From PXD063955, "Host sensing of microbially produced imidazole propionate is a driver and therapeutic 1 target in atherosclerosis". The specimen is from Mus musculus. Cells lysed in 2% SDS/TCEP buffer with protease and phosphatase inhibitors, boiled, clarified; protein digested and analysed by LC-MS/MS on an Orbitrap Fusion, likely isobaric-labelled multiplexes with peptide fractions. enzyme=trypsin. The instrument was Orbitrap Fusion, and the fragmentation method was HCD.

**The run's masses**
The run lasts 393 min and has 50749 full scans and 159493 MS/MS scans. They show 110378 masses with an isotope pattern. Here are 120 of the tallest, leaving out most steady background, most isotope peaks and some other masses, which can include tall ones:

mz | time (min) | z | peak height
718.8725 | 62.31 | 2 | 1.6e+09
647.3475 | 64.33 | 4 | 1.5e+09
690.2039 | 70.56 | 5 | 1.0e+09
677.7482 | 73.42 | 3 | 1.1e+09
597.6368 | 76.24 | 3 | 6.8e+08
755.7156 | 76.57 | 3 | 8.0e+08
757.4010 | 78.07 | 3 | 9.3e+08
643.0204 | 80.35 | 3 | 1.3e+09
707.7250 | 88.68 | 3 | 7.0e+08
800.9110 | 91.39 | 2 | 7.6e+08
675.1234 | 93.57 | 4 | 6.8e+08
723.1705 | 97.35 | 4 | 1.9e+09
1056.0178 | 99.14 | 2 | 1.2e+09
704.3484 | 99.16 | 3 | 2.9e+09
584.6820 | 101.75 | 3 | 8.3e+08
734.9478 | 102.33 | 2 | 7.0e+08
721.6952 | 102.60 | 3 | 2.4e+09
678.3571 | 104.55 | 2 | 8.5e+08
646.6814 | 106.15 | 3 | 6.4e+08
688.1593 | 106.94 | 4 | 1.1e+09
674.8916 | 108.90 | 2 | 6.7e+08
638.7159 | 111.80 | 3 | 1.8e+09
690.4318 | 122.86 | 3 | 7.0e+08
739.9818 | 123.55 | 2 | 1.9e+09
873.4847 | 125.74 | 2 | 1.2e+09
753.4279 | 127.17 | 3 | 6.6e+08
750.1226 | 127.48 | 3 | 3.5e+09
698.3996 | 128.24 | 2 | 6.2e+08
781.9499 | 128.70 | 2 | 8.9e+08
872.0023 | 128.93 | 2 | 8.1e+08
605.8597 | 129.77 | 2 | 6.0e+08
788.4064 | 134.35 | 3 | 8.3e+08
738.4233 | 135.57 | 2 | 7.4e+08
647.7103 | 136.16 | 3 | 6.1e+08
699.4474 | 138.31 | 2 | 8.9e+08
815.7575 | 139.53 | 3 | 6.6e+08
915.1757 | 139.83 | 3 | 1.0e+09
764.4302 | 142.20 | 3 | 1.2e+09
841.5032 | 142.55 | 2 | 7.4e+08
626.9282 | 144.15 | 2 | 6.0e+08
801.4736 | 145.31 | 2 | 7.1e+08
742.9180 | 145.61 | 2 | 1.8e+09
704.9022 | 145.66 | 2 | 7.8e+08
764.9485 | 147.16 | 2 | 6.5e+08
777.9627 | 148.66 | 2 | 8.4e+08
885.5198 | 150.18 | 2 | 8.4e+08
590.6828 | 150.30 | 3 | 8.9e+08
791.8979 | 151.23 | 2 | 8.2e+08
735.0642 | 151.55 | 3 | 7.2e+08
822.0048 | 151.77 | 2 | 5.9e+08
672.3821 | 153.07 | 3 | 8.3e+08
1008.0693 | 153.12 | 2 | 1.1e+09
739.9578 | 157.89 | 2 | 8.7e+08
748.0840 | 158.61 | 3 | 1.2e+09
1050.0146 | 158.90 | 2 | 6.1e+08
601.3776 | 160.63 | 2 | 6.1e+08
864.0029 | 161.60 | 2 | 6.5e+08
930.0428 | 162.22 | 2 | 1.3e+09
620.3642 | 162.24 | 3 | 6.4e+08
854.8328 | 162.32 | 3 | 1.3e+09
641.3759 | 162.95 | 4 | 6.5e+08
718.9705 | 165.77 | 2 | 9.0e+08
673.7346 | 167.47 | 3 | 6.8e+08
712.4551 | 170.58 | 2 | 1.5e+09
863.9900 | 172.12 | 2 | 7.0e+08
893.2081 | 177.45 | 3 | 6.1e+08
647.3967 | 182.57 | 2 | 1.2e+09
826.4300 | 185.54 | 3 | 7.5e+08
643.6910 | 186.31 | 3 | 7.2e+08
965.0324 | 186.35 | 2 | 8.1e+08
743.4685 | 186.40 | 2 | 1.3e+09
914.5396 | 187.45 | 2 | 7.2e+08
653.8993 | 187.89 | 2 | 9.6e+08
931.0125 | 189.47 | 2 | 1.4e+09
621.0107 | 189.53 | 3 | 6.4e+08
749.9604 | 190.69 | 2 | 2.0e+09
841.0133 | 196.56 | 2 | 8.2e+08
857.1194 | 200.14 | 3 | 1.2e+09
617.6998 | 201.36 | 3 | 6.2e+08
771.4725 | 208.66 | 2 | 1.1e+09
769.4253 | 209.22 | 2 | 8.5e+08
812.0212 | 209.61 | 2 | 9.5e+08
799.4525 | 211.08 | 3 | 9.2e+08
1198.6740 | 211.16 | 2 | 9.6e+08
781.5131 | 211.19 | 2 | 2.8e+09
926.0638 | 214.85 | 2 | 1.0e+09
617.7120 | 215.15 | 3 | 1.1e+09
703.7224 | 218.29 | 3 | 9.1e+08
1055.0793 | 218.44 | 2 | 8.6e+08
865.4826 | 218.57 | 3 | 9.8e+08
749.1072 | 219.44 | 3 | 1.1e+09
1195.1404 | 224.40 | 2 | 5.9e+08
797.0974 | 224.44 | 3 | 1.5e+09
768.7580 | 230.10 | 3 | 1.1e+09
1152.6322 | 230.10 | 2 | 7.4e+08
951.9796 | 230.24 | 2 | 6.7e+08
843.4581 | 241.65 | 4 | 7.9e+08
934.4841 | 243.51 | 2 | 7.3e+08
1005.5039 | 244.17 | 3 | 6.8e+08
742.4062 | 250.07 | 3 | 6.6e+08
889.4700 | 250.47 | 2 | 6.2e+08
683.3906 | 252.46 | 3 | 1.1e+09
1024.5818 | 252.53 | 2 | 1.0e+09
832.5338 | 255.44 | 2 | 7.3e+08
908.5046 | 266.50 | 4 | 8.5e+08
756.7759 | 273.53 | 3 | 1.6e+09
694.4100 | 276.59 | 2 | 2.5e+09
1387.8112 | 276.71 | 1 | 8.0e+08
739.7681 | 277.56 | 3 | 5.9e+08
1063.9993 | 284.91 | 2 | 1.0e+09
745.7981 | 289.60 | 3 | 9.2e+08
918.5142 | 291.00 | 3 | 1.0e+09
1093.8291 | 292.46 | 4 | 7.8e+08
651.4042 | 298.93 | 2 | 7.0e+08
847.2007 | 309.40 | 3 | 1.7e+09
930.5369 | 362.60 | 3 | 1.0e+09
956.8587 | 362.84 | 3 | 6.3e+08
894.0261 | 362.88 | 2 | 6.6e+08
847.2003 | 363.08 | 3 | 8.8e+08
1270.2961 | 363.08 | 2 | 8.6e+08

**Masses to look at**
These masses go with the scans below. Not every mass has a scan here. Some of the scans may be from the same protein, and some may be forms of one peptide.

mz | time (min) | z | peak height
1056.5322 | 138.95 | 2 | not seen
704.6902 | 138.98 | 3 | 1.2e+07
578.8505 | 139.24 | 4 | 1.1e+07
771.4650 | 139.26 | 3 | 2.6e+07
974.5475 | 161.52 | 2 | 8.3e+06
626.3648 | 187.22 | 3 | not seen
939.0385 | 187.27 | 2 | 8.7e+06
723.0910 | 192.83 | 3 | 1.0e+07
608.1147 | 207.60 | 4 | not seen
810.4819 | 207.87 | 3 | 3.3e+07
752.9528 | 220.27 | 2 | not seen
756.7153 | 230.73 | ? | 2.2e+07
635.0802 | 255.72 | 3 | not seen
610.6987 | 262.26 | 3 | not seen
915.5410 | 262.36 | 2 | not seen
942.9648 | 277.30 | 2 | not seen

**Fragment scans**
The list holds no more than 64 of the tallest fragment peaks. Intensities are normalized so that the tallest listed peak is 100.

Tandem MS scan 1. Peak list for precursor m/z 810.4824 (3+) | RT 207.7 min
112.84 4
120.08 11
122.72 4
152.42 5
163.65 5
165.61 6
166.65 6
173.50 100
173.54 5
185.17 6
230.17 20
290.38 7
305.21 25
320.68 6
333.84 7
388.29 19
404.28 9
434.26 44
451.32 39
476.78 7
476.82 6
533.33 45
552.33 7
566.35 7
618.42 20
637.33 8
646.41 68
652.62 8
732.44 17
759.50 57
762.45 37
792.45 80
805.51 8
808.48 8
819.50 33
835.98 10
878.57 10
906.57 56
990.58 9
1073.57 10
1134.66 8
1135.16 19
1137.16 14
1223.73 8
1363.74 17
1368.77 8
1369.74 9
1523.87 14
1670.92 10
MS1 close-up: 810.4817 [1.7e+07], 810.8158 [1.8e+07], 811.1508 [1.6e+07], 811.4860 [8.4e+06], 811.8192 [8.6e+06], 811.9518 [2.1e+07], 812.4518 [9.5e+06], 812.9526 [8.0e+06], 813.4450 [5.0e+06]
ID: (tmtpro)-EVLLFPAMK(tmtpro)PEDK(tmtpro)
Confidence: 99%
Alternative assignments: none
From: Lysine--tRNA ligase (Kars1, Q99MN1)
Fragment matches: F immonium = 120.08; whole tag = 305.21; b1 = 434.26; y1 = 451.32; b2 = 533.33; y2 = 566.35; a3 = 618.42; b3 = 646.41; int. PAMK(tmtpro) = 732.44; b4 = 759.50; y8^2+ = 762.45; y4 = 792.45; b9^2+ = 819.50; y9^2+ = 835.98; a5 = 878.57; b5 = 906.57; y8 = 1523.87

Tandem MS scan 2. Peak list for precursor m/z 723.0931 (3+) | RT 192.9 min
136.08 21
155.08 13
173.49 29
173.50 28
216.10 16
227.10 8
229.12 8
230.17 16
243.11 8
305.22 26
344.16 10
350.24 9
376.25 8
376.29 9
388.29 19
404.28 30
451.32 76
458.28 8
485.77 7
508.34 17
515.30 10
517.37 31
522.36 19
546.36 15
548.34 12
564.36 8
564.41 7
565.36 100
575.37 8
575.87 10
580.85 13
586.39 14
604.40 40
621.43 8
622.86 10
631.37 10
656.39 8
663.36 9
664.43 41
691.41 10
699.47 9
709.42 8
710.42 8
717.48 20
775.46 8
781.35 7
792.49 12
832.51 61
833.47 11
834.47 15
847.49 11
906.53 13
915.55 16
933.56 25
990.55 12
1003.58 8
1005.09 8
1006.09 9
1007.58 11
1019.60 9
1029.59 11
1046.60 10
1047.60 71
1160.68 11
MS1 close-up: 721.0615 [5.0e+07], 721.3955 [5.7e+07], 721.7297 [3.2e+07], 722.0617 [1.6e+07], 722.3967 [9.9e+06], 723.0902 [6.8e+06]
ID: (tmtpro)-VLSLDTNITNQVNK(tmtpro)
Confidence: 99%
Alternative assignments: none
From: DNA polymerase epsilon catalytic subunit A (Pole, Q9WVF7)
Fragment matches: int. TN = 216.10; int. LD = 229.12; int. NQ = 243.11; whole tag = 305.22; int. TNQ = 344.16; a1 = 376.29; b1 = 404.28; y1 = 451.32; b2 = 517.37; y2-17 = 548.34; y2 = 565.36; b3-18 = 586.39; b3 = 604.40; y3 = 664.43; b4-18 = 699.47; b4 = 717.48; y4-17 = 775.46; y4 = 792.49; b5 = 832.51; y5 = 906.53; b6-18 = 915.55; b6 = 933.56; y6-17 = 990.55; y6 = 1007.58; a7 = 1019.60; b7-18 = 1029.59; b7 = 1047.60; b8 = 1160.68

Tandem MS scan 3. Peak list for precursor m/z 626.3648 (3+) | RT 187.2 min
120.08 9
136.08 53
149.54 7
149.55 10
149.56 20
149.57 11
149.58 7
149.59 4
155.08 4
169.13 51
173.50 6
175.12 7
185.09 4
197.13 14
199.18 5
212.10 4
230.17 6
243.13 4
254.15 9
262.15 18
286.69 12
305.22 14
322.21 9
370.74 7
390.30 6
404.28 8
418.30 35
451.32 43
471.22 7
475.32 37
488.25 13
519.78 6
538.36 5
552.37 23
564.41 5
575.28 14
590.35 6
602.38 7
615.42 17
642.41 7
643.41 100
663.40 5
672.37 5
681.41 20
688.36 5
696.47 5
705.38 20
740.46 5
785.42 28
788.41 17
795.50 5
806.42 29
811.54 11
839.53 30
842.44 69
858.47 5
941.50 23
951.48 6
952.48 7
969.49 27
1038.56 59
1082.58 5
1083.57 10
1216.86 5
ID: (tmtpro)-LGPAPVPVGPLSPESR
Confidence: 99%
Alternative assignments: none
From: ADP-dependent glucokinase (Adpgk, Q8VDL4)
Fragment matches: int. GP = 155.08; int. PV-28 = 169.13; y1 = 175.12; int. SP = 185.09; int. PV = 197.13; int. PVG = 254.15; y2 = 262.15; whole tag = 305.22; a1 = 390.30; b1 = 418.30; y4-17 = 471.22; b2 = 475.32; y4 = 488.25; y10^2+ = 519.78; y5 = 575.28; a4 = 615.42; b4 = 643.41; y6 = 688.36; b5 = 740.46; y7 = 785.42; a6 = 811.54; b6 = 839.53; y8 = 842.44; y9 = 941.50; y10 = 1038.56

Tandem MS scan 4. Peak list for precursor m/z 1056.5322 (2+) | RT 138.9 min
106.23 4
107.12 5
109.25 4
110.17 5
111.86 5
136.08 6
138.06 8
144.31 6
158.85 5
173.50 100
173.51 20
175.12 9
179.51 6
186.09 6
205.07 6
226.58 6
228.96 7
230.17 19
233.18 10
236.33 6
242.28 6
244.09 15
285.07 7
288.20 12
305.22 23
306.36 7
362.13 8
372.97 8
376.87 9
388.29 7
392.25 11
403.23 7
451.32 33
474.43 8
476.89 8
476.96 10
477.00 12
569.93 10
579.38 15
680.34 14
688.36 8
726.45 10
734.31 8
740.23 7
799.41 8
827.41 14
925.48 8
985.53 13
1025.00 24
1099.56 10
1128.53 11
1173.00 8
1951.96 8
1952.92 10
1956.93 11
ID: (tmtpro)-SC(cam)QFSVDEEFQK(tmtpro)
Confidence: 99%
Alternative assignments: none
From: General transcription factor IIE subunit 2 (Gtf2e2, Q9D902)
Fragment matches: whole tag = 305.22; b1 = 392.25; y1 = 451.32; y2 = 579.38; b3 = 680.34; y3 = 726.45; a4 = 799.41; b4 = 827.41; y6 = 1099.56; b7 = 1128.53

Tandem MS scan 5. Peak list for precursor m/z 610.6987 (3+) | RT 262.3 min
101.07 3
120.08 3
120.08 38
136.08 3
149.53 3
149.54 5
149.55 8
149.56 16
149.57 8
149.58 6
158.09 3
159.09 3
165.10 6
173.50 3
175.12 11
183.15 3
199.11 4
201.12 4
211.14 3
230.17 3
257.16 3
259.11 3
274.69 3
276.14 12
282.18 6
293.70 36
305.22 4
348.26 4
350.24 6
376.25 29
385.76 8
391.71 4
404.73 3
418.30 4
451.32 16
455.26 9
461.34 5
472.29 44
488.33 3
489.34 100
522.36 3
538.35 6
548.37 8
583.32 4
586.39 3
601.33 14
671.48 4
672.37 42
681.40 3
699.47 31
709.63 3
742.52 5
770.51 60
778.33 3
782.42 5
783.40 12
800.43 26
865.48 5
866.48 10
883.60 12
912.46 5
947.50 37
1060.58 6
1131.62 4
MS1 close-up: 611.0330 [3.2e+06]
ID: (tmtpro)-AIPLAIFQAEPTVR
Confidence: 99%
Alternative assignments: none
From: DNA polymerase epsilon catalytic subunit A (Pole, Q9WVF7)
Fragment matches: Q immonium = 101.07; F immonium = 120.08; y1-17 = 158.09; y1 = 175.12; int. IP-28 = 183.15; int. PT = 199.11; int. TV = 201.12; int. IP = 211.14; y2-17 = 257.16; int. FQ = 276.14; int. PLA = 282.18; whole tag = 305.22; a1 = 348.26; b1 = 376.25; y7-18^2+ = 391.71; y4-17 = 455.26; a2 = 461.34; y4 = 472.29; b2 = 489.34; y5-18 = 583.32; b3 = 586.39; y5 = 601.33; a4 = 671.48; y6 = 672.37; b4 = 699.47; a5 = 742.52; b5 = 770.51; y7-18 = 782.42; y7-17 = 783.40; y7 = 800.43; b6 = 883.60; y8 = 947.50; y9 = 1060.58; y10 = 1131.62

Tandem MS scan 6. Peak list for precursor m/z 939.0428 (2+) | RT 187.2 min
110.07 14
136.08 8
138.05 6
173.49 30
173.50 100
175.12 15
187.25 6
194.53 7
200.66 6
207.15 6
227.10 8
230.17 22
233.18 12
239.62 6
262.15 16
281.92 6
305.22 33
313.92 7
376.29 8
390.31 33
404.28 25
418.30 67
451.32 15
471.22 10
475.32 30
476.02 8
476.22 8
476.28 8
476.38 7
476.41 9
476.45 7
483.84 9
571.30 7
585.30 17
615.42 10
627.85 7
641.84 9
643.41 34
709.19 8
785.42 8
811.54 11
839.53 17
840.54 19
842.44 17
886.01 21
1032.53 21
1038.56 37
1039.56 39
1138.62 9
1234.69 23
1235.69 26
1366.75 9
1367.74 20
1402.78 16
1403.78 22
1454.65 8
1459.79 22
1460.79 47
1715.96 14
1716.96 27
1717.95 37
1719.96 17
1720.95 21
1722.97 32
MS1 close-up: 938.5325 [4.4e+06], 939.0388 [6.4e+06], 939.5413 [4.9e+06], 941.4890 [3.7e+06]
Same neutral mass as scan 3, in a different charge state and at about the same time. Shared peaks include scan 3's b2, b4, b6, y1, y2, y7, y8 and y10.
ID: (tmtpro)-LGPAPVPVGPLSPESR
Confidence: 99%
Alternative assignments: none
From: ADP-dependent glucokinase (Adpgk, Q8VDL4)
Fragment matches: y1 = 175.12; y2 = 262.15; whole tag = 305.22; a1 = 390.31; b1 = 418.30; y4-17 = 471.22; b2 = 475.32; a4 = 615.42; b4 = 643.41; y7 = 785.42; a6 = 811.54; b6 = 839.53; y8 = 842.44; y10 = 1038.56; y10 isotope = 1039.56; y12 = 1234.69; y12 isotope = 1235.69; y14 = 1402.78; y14 isotope = 1403.78; y15 = 1459.79

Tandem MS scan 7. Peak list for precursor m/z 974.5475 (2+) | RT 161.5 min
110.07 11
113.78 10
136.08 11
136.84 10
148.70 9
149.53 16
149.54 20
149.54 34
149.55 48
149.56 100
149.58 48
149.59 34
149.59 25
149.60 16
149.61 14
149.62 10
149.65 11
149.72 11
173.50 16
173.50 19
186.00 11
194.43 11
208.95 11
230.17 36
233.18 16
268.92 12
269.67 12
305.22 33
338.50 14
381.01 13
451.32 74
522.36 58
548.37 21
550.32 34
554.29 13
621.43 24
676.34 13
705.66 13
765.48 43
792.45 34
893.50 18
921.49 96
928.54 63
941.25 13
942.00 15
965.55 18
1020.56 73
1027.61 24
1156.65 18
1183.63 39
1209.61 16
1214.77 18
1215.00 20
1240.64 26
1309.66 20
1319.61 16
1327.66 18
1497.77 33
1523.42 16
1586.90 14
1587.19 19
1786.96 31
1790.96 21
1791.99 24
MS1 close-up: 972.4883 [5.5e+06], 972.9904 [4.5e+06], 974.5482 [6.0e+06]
ID: (tmtpro)-GSTLEEVYGSVAK(tmtpro)
Confidence: 99%
Alternative assignments: none
From: DNA polymerase epsilon catalytic subunit A (Pole, Q9WVF7)
Fragment matches: Y immonium = 136.08; whole tag = 305.22; y1 = 451.32; y2 = 522.36; b3 = 550.32; y3 = 621.43; y5 = 765.48; b5 = 792.45; b6 = 921.49; y6 = 928.54; precursor-18^2+ = 965.55; b7 = 1020.56; y7 = 1027.61; y8 = 1156.65; b8 = 1183.63; b9 = 1240.64; b10-18 = 1309.66; b10 = 1327.66; b12 = 1497.77

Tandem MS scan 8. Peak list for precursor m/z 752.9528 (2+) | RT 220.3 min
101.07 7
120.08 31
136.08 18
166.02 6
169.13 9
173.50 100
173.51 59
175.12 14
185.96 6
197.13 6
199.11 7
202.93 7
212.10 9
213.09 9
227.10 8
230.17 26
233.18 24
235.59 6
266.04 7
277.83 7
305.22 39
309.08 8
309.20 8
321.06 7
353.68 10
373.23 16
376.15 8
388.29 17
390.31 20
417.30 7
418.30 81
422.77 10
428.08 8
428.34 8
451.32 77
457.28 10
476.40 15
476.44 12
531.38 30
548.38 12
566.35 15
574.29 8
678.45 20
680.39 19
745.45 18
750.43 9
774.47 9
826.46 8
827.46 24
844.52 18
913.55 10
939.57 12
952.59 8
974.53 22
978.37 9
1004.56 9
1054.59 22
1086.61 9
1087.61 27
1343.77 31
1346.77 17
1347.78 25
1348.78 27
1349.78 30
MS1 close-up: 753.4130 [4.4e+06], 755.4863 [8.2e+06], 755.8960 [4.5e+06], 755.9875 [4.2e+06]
ID: (tmtpro)-ILFFNDK(tmtpro)
Confidence: 99%
Alternative assignments: none
From: General transcription factor IIE subunit 2 (Gtf2e2, Q9D902)
Fragment matches: F immonium = 120.08; whole tag = 305.22; a1 = 390.31; b1 = 418.30; y1 = 451.32; b2 = 531.38; y2 = 566.35; b3 = 678.45; y3 = 680.39; y4 = 827.46; b5 = 939.57; y5 = 974.53; b6 = 1054.59; y6 = 1087.61

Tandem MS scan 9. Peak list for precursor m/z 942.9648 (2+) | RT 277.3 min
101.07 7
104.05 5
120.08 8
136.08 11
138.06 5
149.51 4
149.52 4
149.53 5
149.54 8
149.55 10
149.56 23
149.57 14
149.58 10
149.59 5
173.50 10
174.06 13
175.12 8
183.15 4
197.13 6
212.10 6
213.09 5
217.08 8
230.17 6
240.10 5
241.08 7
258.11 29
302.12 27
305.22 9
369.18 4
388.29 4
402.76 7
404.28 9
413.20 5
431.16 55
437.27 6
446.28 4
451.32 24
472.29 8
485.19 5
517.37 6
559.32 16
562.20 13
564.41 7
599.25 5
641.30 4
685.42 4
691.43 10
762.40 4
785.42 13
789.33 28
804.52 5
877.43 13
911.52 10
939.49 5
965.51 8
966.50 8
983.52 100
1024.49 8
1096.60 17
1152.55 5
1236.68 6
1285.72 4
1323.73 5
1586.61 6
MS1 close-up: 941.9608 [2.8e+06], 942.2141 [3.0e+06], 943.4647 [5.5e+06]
ID: (ac)-MQEMNLLPTPESPVTR
Confidence: 99%
Alternative assignments: none
From: 26S proteasome regulatory subunit 6A (Psmc3, O88685)
Fragment matches: Q immonium = 101.07; M immonium = 104.05; b1 = 174.06; y1 = 175.12; int. PV = 197.13; int. ES = 217.08; int. QE-18 = 240.10; int. QE = 258.11; b2 = 302.12; int. ESPV = 413.20; b3 = 431.16; y4 = 472.29; y5 = 559.32; b4 = 562.20; y7 = 785.42; b6 = 789.33; y9-18 = 965.51; y9-18 isotope = 966.50; y9 = 983.52; y10 = 1096.60; y12 = 1323.73

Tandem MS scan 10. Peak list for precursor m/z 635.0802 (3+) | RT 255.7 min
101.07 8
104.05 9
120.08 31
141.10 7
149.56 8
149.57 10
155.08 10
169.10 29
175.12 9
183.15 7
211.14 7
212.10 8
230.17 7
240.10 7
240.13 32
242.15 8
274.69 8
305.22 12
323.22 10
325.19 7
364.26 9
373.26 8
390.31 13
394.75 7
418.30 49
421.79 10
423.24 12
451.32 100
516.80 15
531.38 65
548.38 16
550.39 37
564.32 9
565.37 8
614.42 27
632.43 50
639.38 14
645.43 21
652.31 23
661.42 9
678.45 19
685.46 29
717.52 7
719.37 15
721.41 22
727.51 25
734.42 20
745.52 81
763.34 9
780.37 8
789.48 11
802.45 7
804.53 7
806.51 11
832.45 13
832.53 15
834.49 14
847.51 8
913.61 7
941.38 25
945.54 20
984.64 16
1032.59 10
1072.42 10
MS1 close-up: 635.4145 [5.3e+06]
ID: (tmtpro)-IITIPAALQQVK(tmtpro)
Confidence: 99%
Alternative assignments: none
From: DNA polymerase epsilon catalytic subunit A (Pole, Q9WVF7)
Fragment matches: Q immonium = 101.07; int. PA-28 = 141.10; int. PA = 169.10; int. IP-28 = 183.15; int. IP = 211.14; int. PAA = 240.13; int. LQ = 242.15; whole tag = 305.22; a1 = 390.31; b1 = 418.30; y1 = 451.32; b2 = 531.38; y2 = 550.39; b3-18 = 614.42; b3 = 632.43; y3-17 = 661.42; y3 = 678.45; a4 = 717.52; b4-18 = 727.51; b4 = 745.52; y4-17 = 789.48; y4 = 806.51; b6 = 913.61; b7 = 984.64

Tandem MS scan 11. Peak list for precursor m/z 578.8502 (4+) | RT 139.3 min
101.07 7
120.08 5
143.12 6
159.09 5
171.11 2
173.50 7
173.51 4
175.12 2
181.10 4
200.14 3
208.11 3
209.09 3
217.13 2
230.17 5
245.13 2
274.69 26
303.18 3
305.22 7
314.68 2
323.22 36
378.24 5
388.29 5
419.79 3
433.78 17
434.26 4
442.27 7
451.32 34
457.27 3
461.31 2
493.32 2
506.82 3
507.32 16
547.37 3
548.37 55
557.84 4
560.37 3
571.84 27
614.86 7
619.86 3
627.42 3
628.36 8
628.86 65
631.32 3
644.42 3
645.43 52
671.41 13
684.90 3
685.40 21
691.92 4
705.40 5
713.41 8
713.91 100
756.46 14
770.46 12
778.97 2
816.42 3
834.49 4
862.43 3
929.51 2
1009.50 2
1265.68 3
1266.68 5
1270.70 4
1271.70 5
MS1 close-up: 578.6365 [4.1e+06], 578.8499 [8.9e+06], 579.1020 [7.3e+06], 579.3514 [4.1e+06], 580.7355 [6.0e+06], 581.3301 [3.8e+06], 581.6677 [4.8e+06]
ID: (tmtpro)-EK(tmtpro)FENLGIQPPK(tmtpro)
Confidence: 99%
Alternative assignments: none
From: 26S proteasome regulatory subunit 6A (Psmc3, O88685)
Fragment matches: Q immonium = 101.07; F immonium = 120.08; int. LG-28 = 143.12; int. LG = 171.11; y2^2+ = 274.69; whole tag = 305.22; y3^2+ = 323.22; b2^2+ = 433.78; b1 = 434.26; y1 = 451.32; b3^2+ = 507.32; y2 = 548.37; b4^2+ = 571.84; b5-18^2+ = 619.86; y3-18 = 627.42; b5^2+ = 628.86; y3 = 645.43; b6^2+ = 685.40; b7-17^2+ = 705.40; b7^2+ = 713.91; y4-17 = 756.46; b8^2+ = 770.46; b9^2+ = 834.49

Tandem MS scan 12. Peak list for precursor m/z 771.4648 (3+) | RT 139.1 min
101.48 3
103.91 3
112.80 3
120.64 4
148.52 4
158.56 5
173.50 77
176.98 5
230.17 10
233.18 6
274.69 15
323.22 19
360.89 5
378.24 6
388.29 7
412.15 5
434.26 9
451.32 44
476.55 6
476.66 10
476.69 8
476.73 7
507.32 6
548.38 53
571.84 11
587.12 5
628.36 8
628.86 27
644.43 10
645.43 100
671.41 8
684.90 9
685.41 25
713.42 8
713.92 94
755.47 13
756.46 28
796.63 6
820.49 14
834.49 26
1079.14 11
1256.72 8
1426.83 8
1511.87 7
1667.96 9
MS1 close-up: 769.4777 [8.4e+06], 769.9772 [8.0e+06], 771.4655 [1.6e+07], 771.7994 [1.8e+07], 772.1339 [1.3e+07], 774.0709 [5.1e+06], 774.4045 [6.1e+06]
Same neutral mass as scan 11, at another charge and at about the same time. Recurring here: that scan's b6^2+, b7^2+, b9^2+, y1, y2, y2^2+, y3 and y3^2+.
ID: (tmtpro)-EK(tmtpro)FENLGIQPPK(tmtpro)
Confidence: 99%
Alternative assignments: none
From: 26S proteasome regulatory subunit 6A (Psmc3, O88685)
Fragment matches: y2^2+ = 274.69; y3^2+ = 323.22; b1 = 434.26; y1 = 451.32; b3^2+ = 507.32; y2 = 548.38; b4^2+ = 571.84; b5^2+ = 628.86; y3 = 645.43; b6^2+ = 685.41; b7^2+ = 713.92; y4-18 = 755.47; y4-17 = 756.46; b9^2+ = 834.49; b5 = 1256.72; b7 = 1426.83; b9 = 1667.96

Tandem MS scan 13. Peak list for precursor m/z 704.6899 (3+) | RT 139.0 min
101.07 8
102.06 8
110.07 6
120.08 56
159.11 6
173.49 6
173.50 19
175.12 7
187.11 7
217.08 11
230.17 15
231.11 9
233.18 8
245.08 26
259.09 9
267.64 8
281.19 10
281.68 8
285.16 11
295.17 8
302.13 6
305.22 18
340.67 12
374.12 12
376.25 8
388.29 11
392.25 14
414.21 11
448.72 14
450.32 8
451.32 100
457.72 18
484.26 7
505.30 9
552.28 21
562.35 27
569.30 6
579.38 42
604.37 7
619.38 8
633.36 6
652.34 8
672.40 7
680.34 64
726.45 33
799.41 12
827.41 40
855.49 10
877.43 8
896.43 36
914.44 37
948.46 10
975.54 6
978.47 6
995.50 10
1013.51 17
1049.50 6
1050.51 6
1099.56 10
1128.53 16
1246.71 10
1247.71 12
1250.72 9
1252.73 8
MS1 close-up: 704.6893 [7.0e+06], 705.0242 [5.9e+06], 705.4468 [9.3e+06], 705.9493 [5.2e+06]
The same neutral mass as scan 4, at another charge and at about the same time. The peaks in common include that scan's b1, b3, b4, b7, y1, y2, y3 and y6.
ID: (tmtpro)-SC(cam)QFSVDEEFQK(tmtpro)
Confidence: 99%
Alternative assignments: none
From: General transcription factor IIE subunit 2 (Gtf2e2, Q9D902)
Fragment matches: Q immonium = 101.07; E immonium = 102.06; F immonium = 120.08; int. SV-28 = 159.11; int. SV = 187.11; int. DE-28 = 217.08; int. DE = 245.08; int. EE = 259.09; y2-17^2+ = 281.68; int. SVD = 302.13; whole tag = 305.22; int. DEE = 374.12; b1 = 392.25; y1 = 451.32; y5-17^2+ = 484.26; b2 = 552.28; y2-17 = 562.35; y2 = 579.38; a3 = 652.34; b3 = 680.34; y3 = 726.45; a4 = 799.41; b4 = 827.41; y4 = 855.49; b5-18 = 896.43; b5 = 914.44; b6-18 = 995.50; b6 = 1013.51; y6 = 1099.56; b7 = 1128.53

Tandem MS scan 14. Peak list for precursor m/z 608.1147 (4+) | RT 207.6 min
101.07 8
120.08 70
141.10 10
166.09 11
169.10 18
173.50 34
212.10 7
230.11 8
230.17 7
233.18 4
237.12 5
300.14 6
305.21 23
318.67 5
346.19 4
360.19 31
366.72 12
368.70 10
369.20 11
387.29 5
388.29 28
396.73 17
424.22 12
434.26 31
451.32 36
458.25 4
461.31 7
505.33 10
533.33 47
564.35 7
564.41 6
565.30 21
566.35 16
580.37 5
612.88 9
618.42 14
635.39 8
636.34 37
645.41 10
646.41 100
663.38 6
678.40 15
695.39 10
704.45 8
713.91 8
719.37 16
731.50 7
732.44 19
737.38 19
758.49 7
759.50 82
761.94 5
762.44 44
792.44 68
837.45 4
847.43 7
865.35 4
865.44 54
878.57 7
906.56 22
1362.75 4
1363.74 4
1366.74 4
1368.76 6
Same neutral mass as scan 1, at another charge and at about the same time. Shared peaks include scan 1's b2, b3, b4, b5, y1, y2, y4 and y8^2+.
ID: (tmtpro)-EVLLFPAMK(tmtpro)PEDK(tmtpro)
Confidence: 99%
Alternative assignments: none
From: Lysine--tRNA ligase (Kars1, Q99MN1)
Fragment matches: F immonium = 120.08; int. PA-28 = 141.10; int. PA = 169.10; int. PAM = 300.14; whole tag = 305.21; y4^2+ = 396.73; b1 = 434.26; y1 = 451.32; a2 = 505.33; b2 = 533.33; int. MK(tmtpro) = 564.35; y2 = 566.35; y5^2+ = 612.88; a3 = 618.42; int. AMK(tmtpro) = 635.39; b3 = 646.41; y6^2+ = 678.40; y3 = 695.39; y7^2+ = 713.91; a4 = 731.50; int. PAMK(tmtpro) = 732.44; b4 = 759.50; y8^2+ = 762.44; y4 = 792.44; a5 = 878.57; b5 = 906.56

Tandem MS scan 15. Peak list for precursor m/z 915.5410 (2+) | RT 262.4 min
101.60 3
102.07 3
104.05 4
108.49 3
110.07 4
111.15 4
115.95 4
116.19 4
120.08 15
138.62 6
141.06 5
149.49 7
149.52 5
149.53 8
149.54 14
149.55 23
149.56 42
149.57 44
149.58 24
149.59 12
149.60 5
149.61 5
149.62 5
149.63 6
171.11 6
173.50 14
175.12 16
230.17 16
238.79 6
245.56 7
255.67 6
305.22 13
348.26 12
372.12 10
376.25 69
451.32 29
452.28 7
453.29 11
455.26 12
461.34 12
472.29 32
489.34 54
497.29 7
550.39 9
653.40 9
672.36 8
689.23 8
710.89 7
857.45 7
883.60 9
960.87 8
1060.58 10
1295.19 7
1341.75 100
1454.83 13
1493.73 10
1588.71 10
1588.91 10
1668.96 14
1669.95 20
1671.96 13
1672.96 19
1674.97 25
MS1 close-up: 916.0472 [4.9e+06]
Same neutral mass as scan 5, at another charge and at about the same time. Recurring here: scan 5's b1, b2, b6, y1, y4, y6 and y9.
ID: (tmtpro)-AIPLAIFQAEPTVR
Confidence: 98%
Alternative assignments: none
From: DNA polymerase epsilon catalytic subunit A (Pole, Q9WVF7)
Fragment matches: F immonium = 120.08; y1 = 175.12; whole tag = 305.22; a1 = 348.26; b1 = 376.25; y4-17 = 455.26; a2 = 461.34; y4 = 472.29; b2 = 489.34; y6 = 672.36; b6 = 883.60; y9 = 1060.58; y12 = 1341.75; y13 = 1454.83

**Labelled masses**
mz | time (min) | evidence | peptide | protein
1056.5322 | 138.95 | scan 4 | (tmtpro)-SC(cam)QFSVDEEFQK(tmtpro) | Gtf2e2
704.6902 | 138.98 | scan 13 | (tmtpro)-SC(cam)QFSVDEEFQK(tmtpro) | Gtf2e2
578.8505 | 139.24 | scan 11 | (tmtpro)-EK(tmtpro)FENLGIQPPK(tmtpro) | Psmc3
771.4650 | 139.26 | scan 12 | (tmtpro)-EK(tmtpro)FENLGIQPPK(tmtpro) | Psmc3
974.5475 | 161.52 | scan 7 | (tmtpro)-GSTLEEVYGSVAK(tmtpro) | Pole
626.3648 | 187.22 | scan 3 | (tmtpro)-LGPAPVPVGPLSPESR | Adpgk
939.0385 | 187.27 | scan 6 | (tmtpro)-LGPAPVPVGPLSPESR | Adpgk
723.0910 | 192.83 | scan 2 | (tmtpro)-VLSLDTNITNQVNK(tmtpro) | Pole
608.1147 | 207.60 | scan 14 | (tmtpro)-EVLLFPAMK(tmtpro)PEDK(tmtpro) | Kars1
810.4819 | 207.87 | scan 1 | (tmtpro)-EVLLFPAMK(tmtpro)PEDK(tmtpro) | Kars1
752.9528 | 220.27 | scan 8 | (tmtpro)-ILFFNDK(tmtpro) | Gtf2e2
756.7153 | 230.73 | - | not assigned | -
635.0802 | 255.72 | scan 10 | (tmtpro)-IITIPAALQQVK(tmtpro) | Pole
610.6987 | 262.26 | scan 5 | (tmtpro)-AIPLAIFQAEPTVR | Pole
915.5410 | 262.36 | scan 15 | (tmtpro)-AIPLAIFQAEPTVR | Pole
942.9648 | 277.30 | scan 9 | (ac)-MQEMNLLPTPESPVTR | Psmc3

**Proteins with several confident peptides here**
- Scans 2, 5, 7, 10 and 15: 4 peptides of DNA polymerase epsilon catalytic subunit A (Pole, Q9WVF7). These scans cover residues 996-1008, 1093-1106, 1144-1155 and 2108-2121 of its 2283 residues.
- Scans 4, 8 and 13: 2 peptides of General transcription factor IIE subunit 2 (Gtf2e2, Q9D902). These scans cover residues 201-219 of its 292 residues.
- Scans 9, 11 and 12: 2 peptides of 26S proteasome regulatory subunit 6A (Psmc3, O88685). These scans cover residues 1-16 and 213-224 of its 442 residues.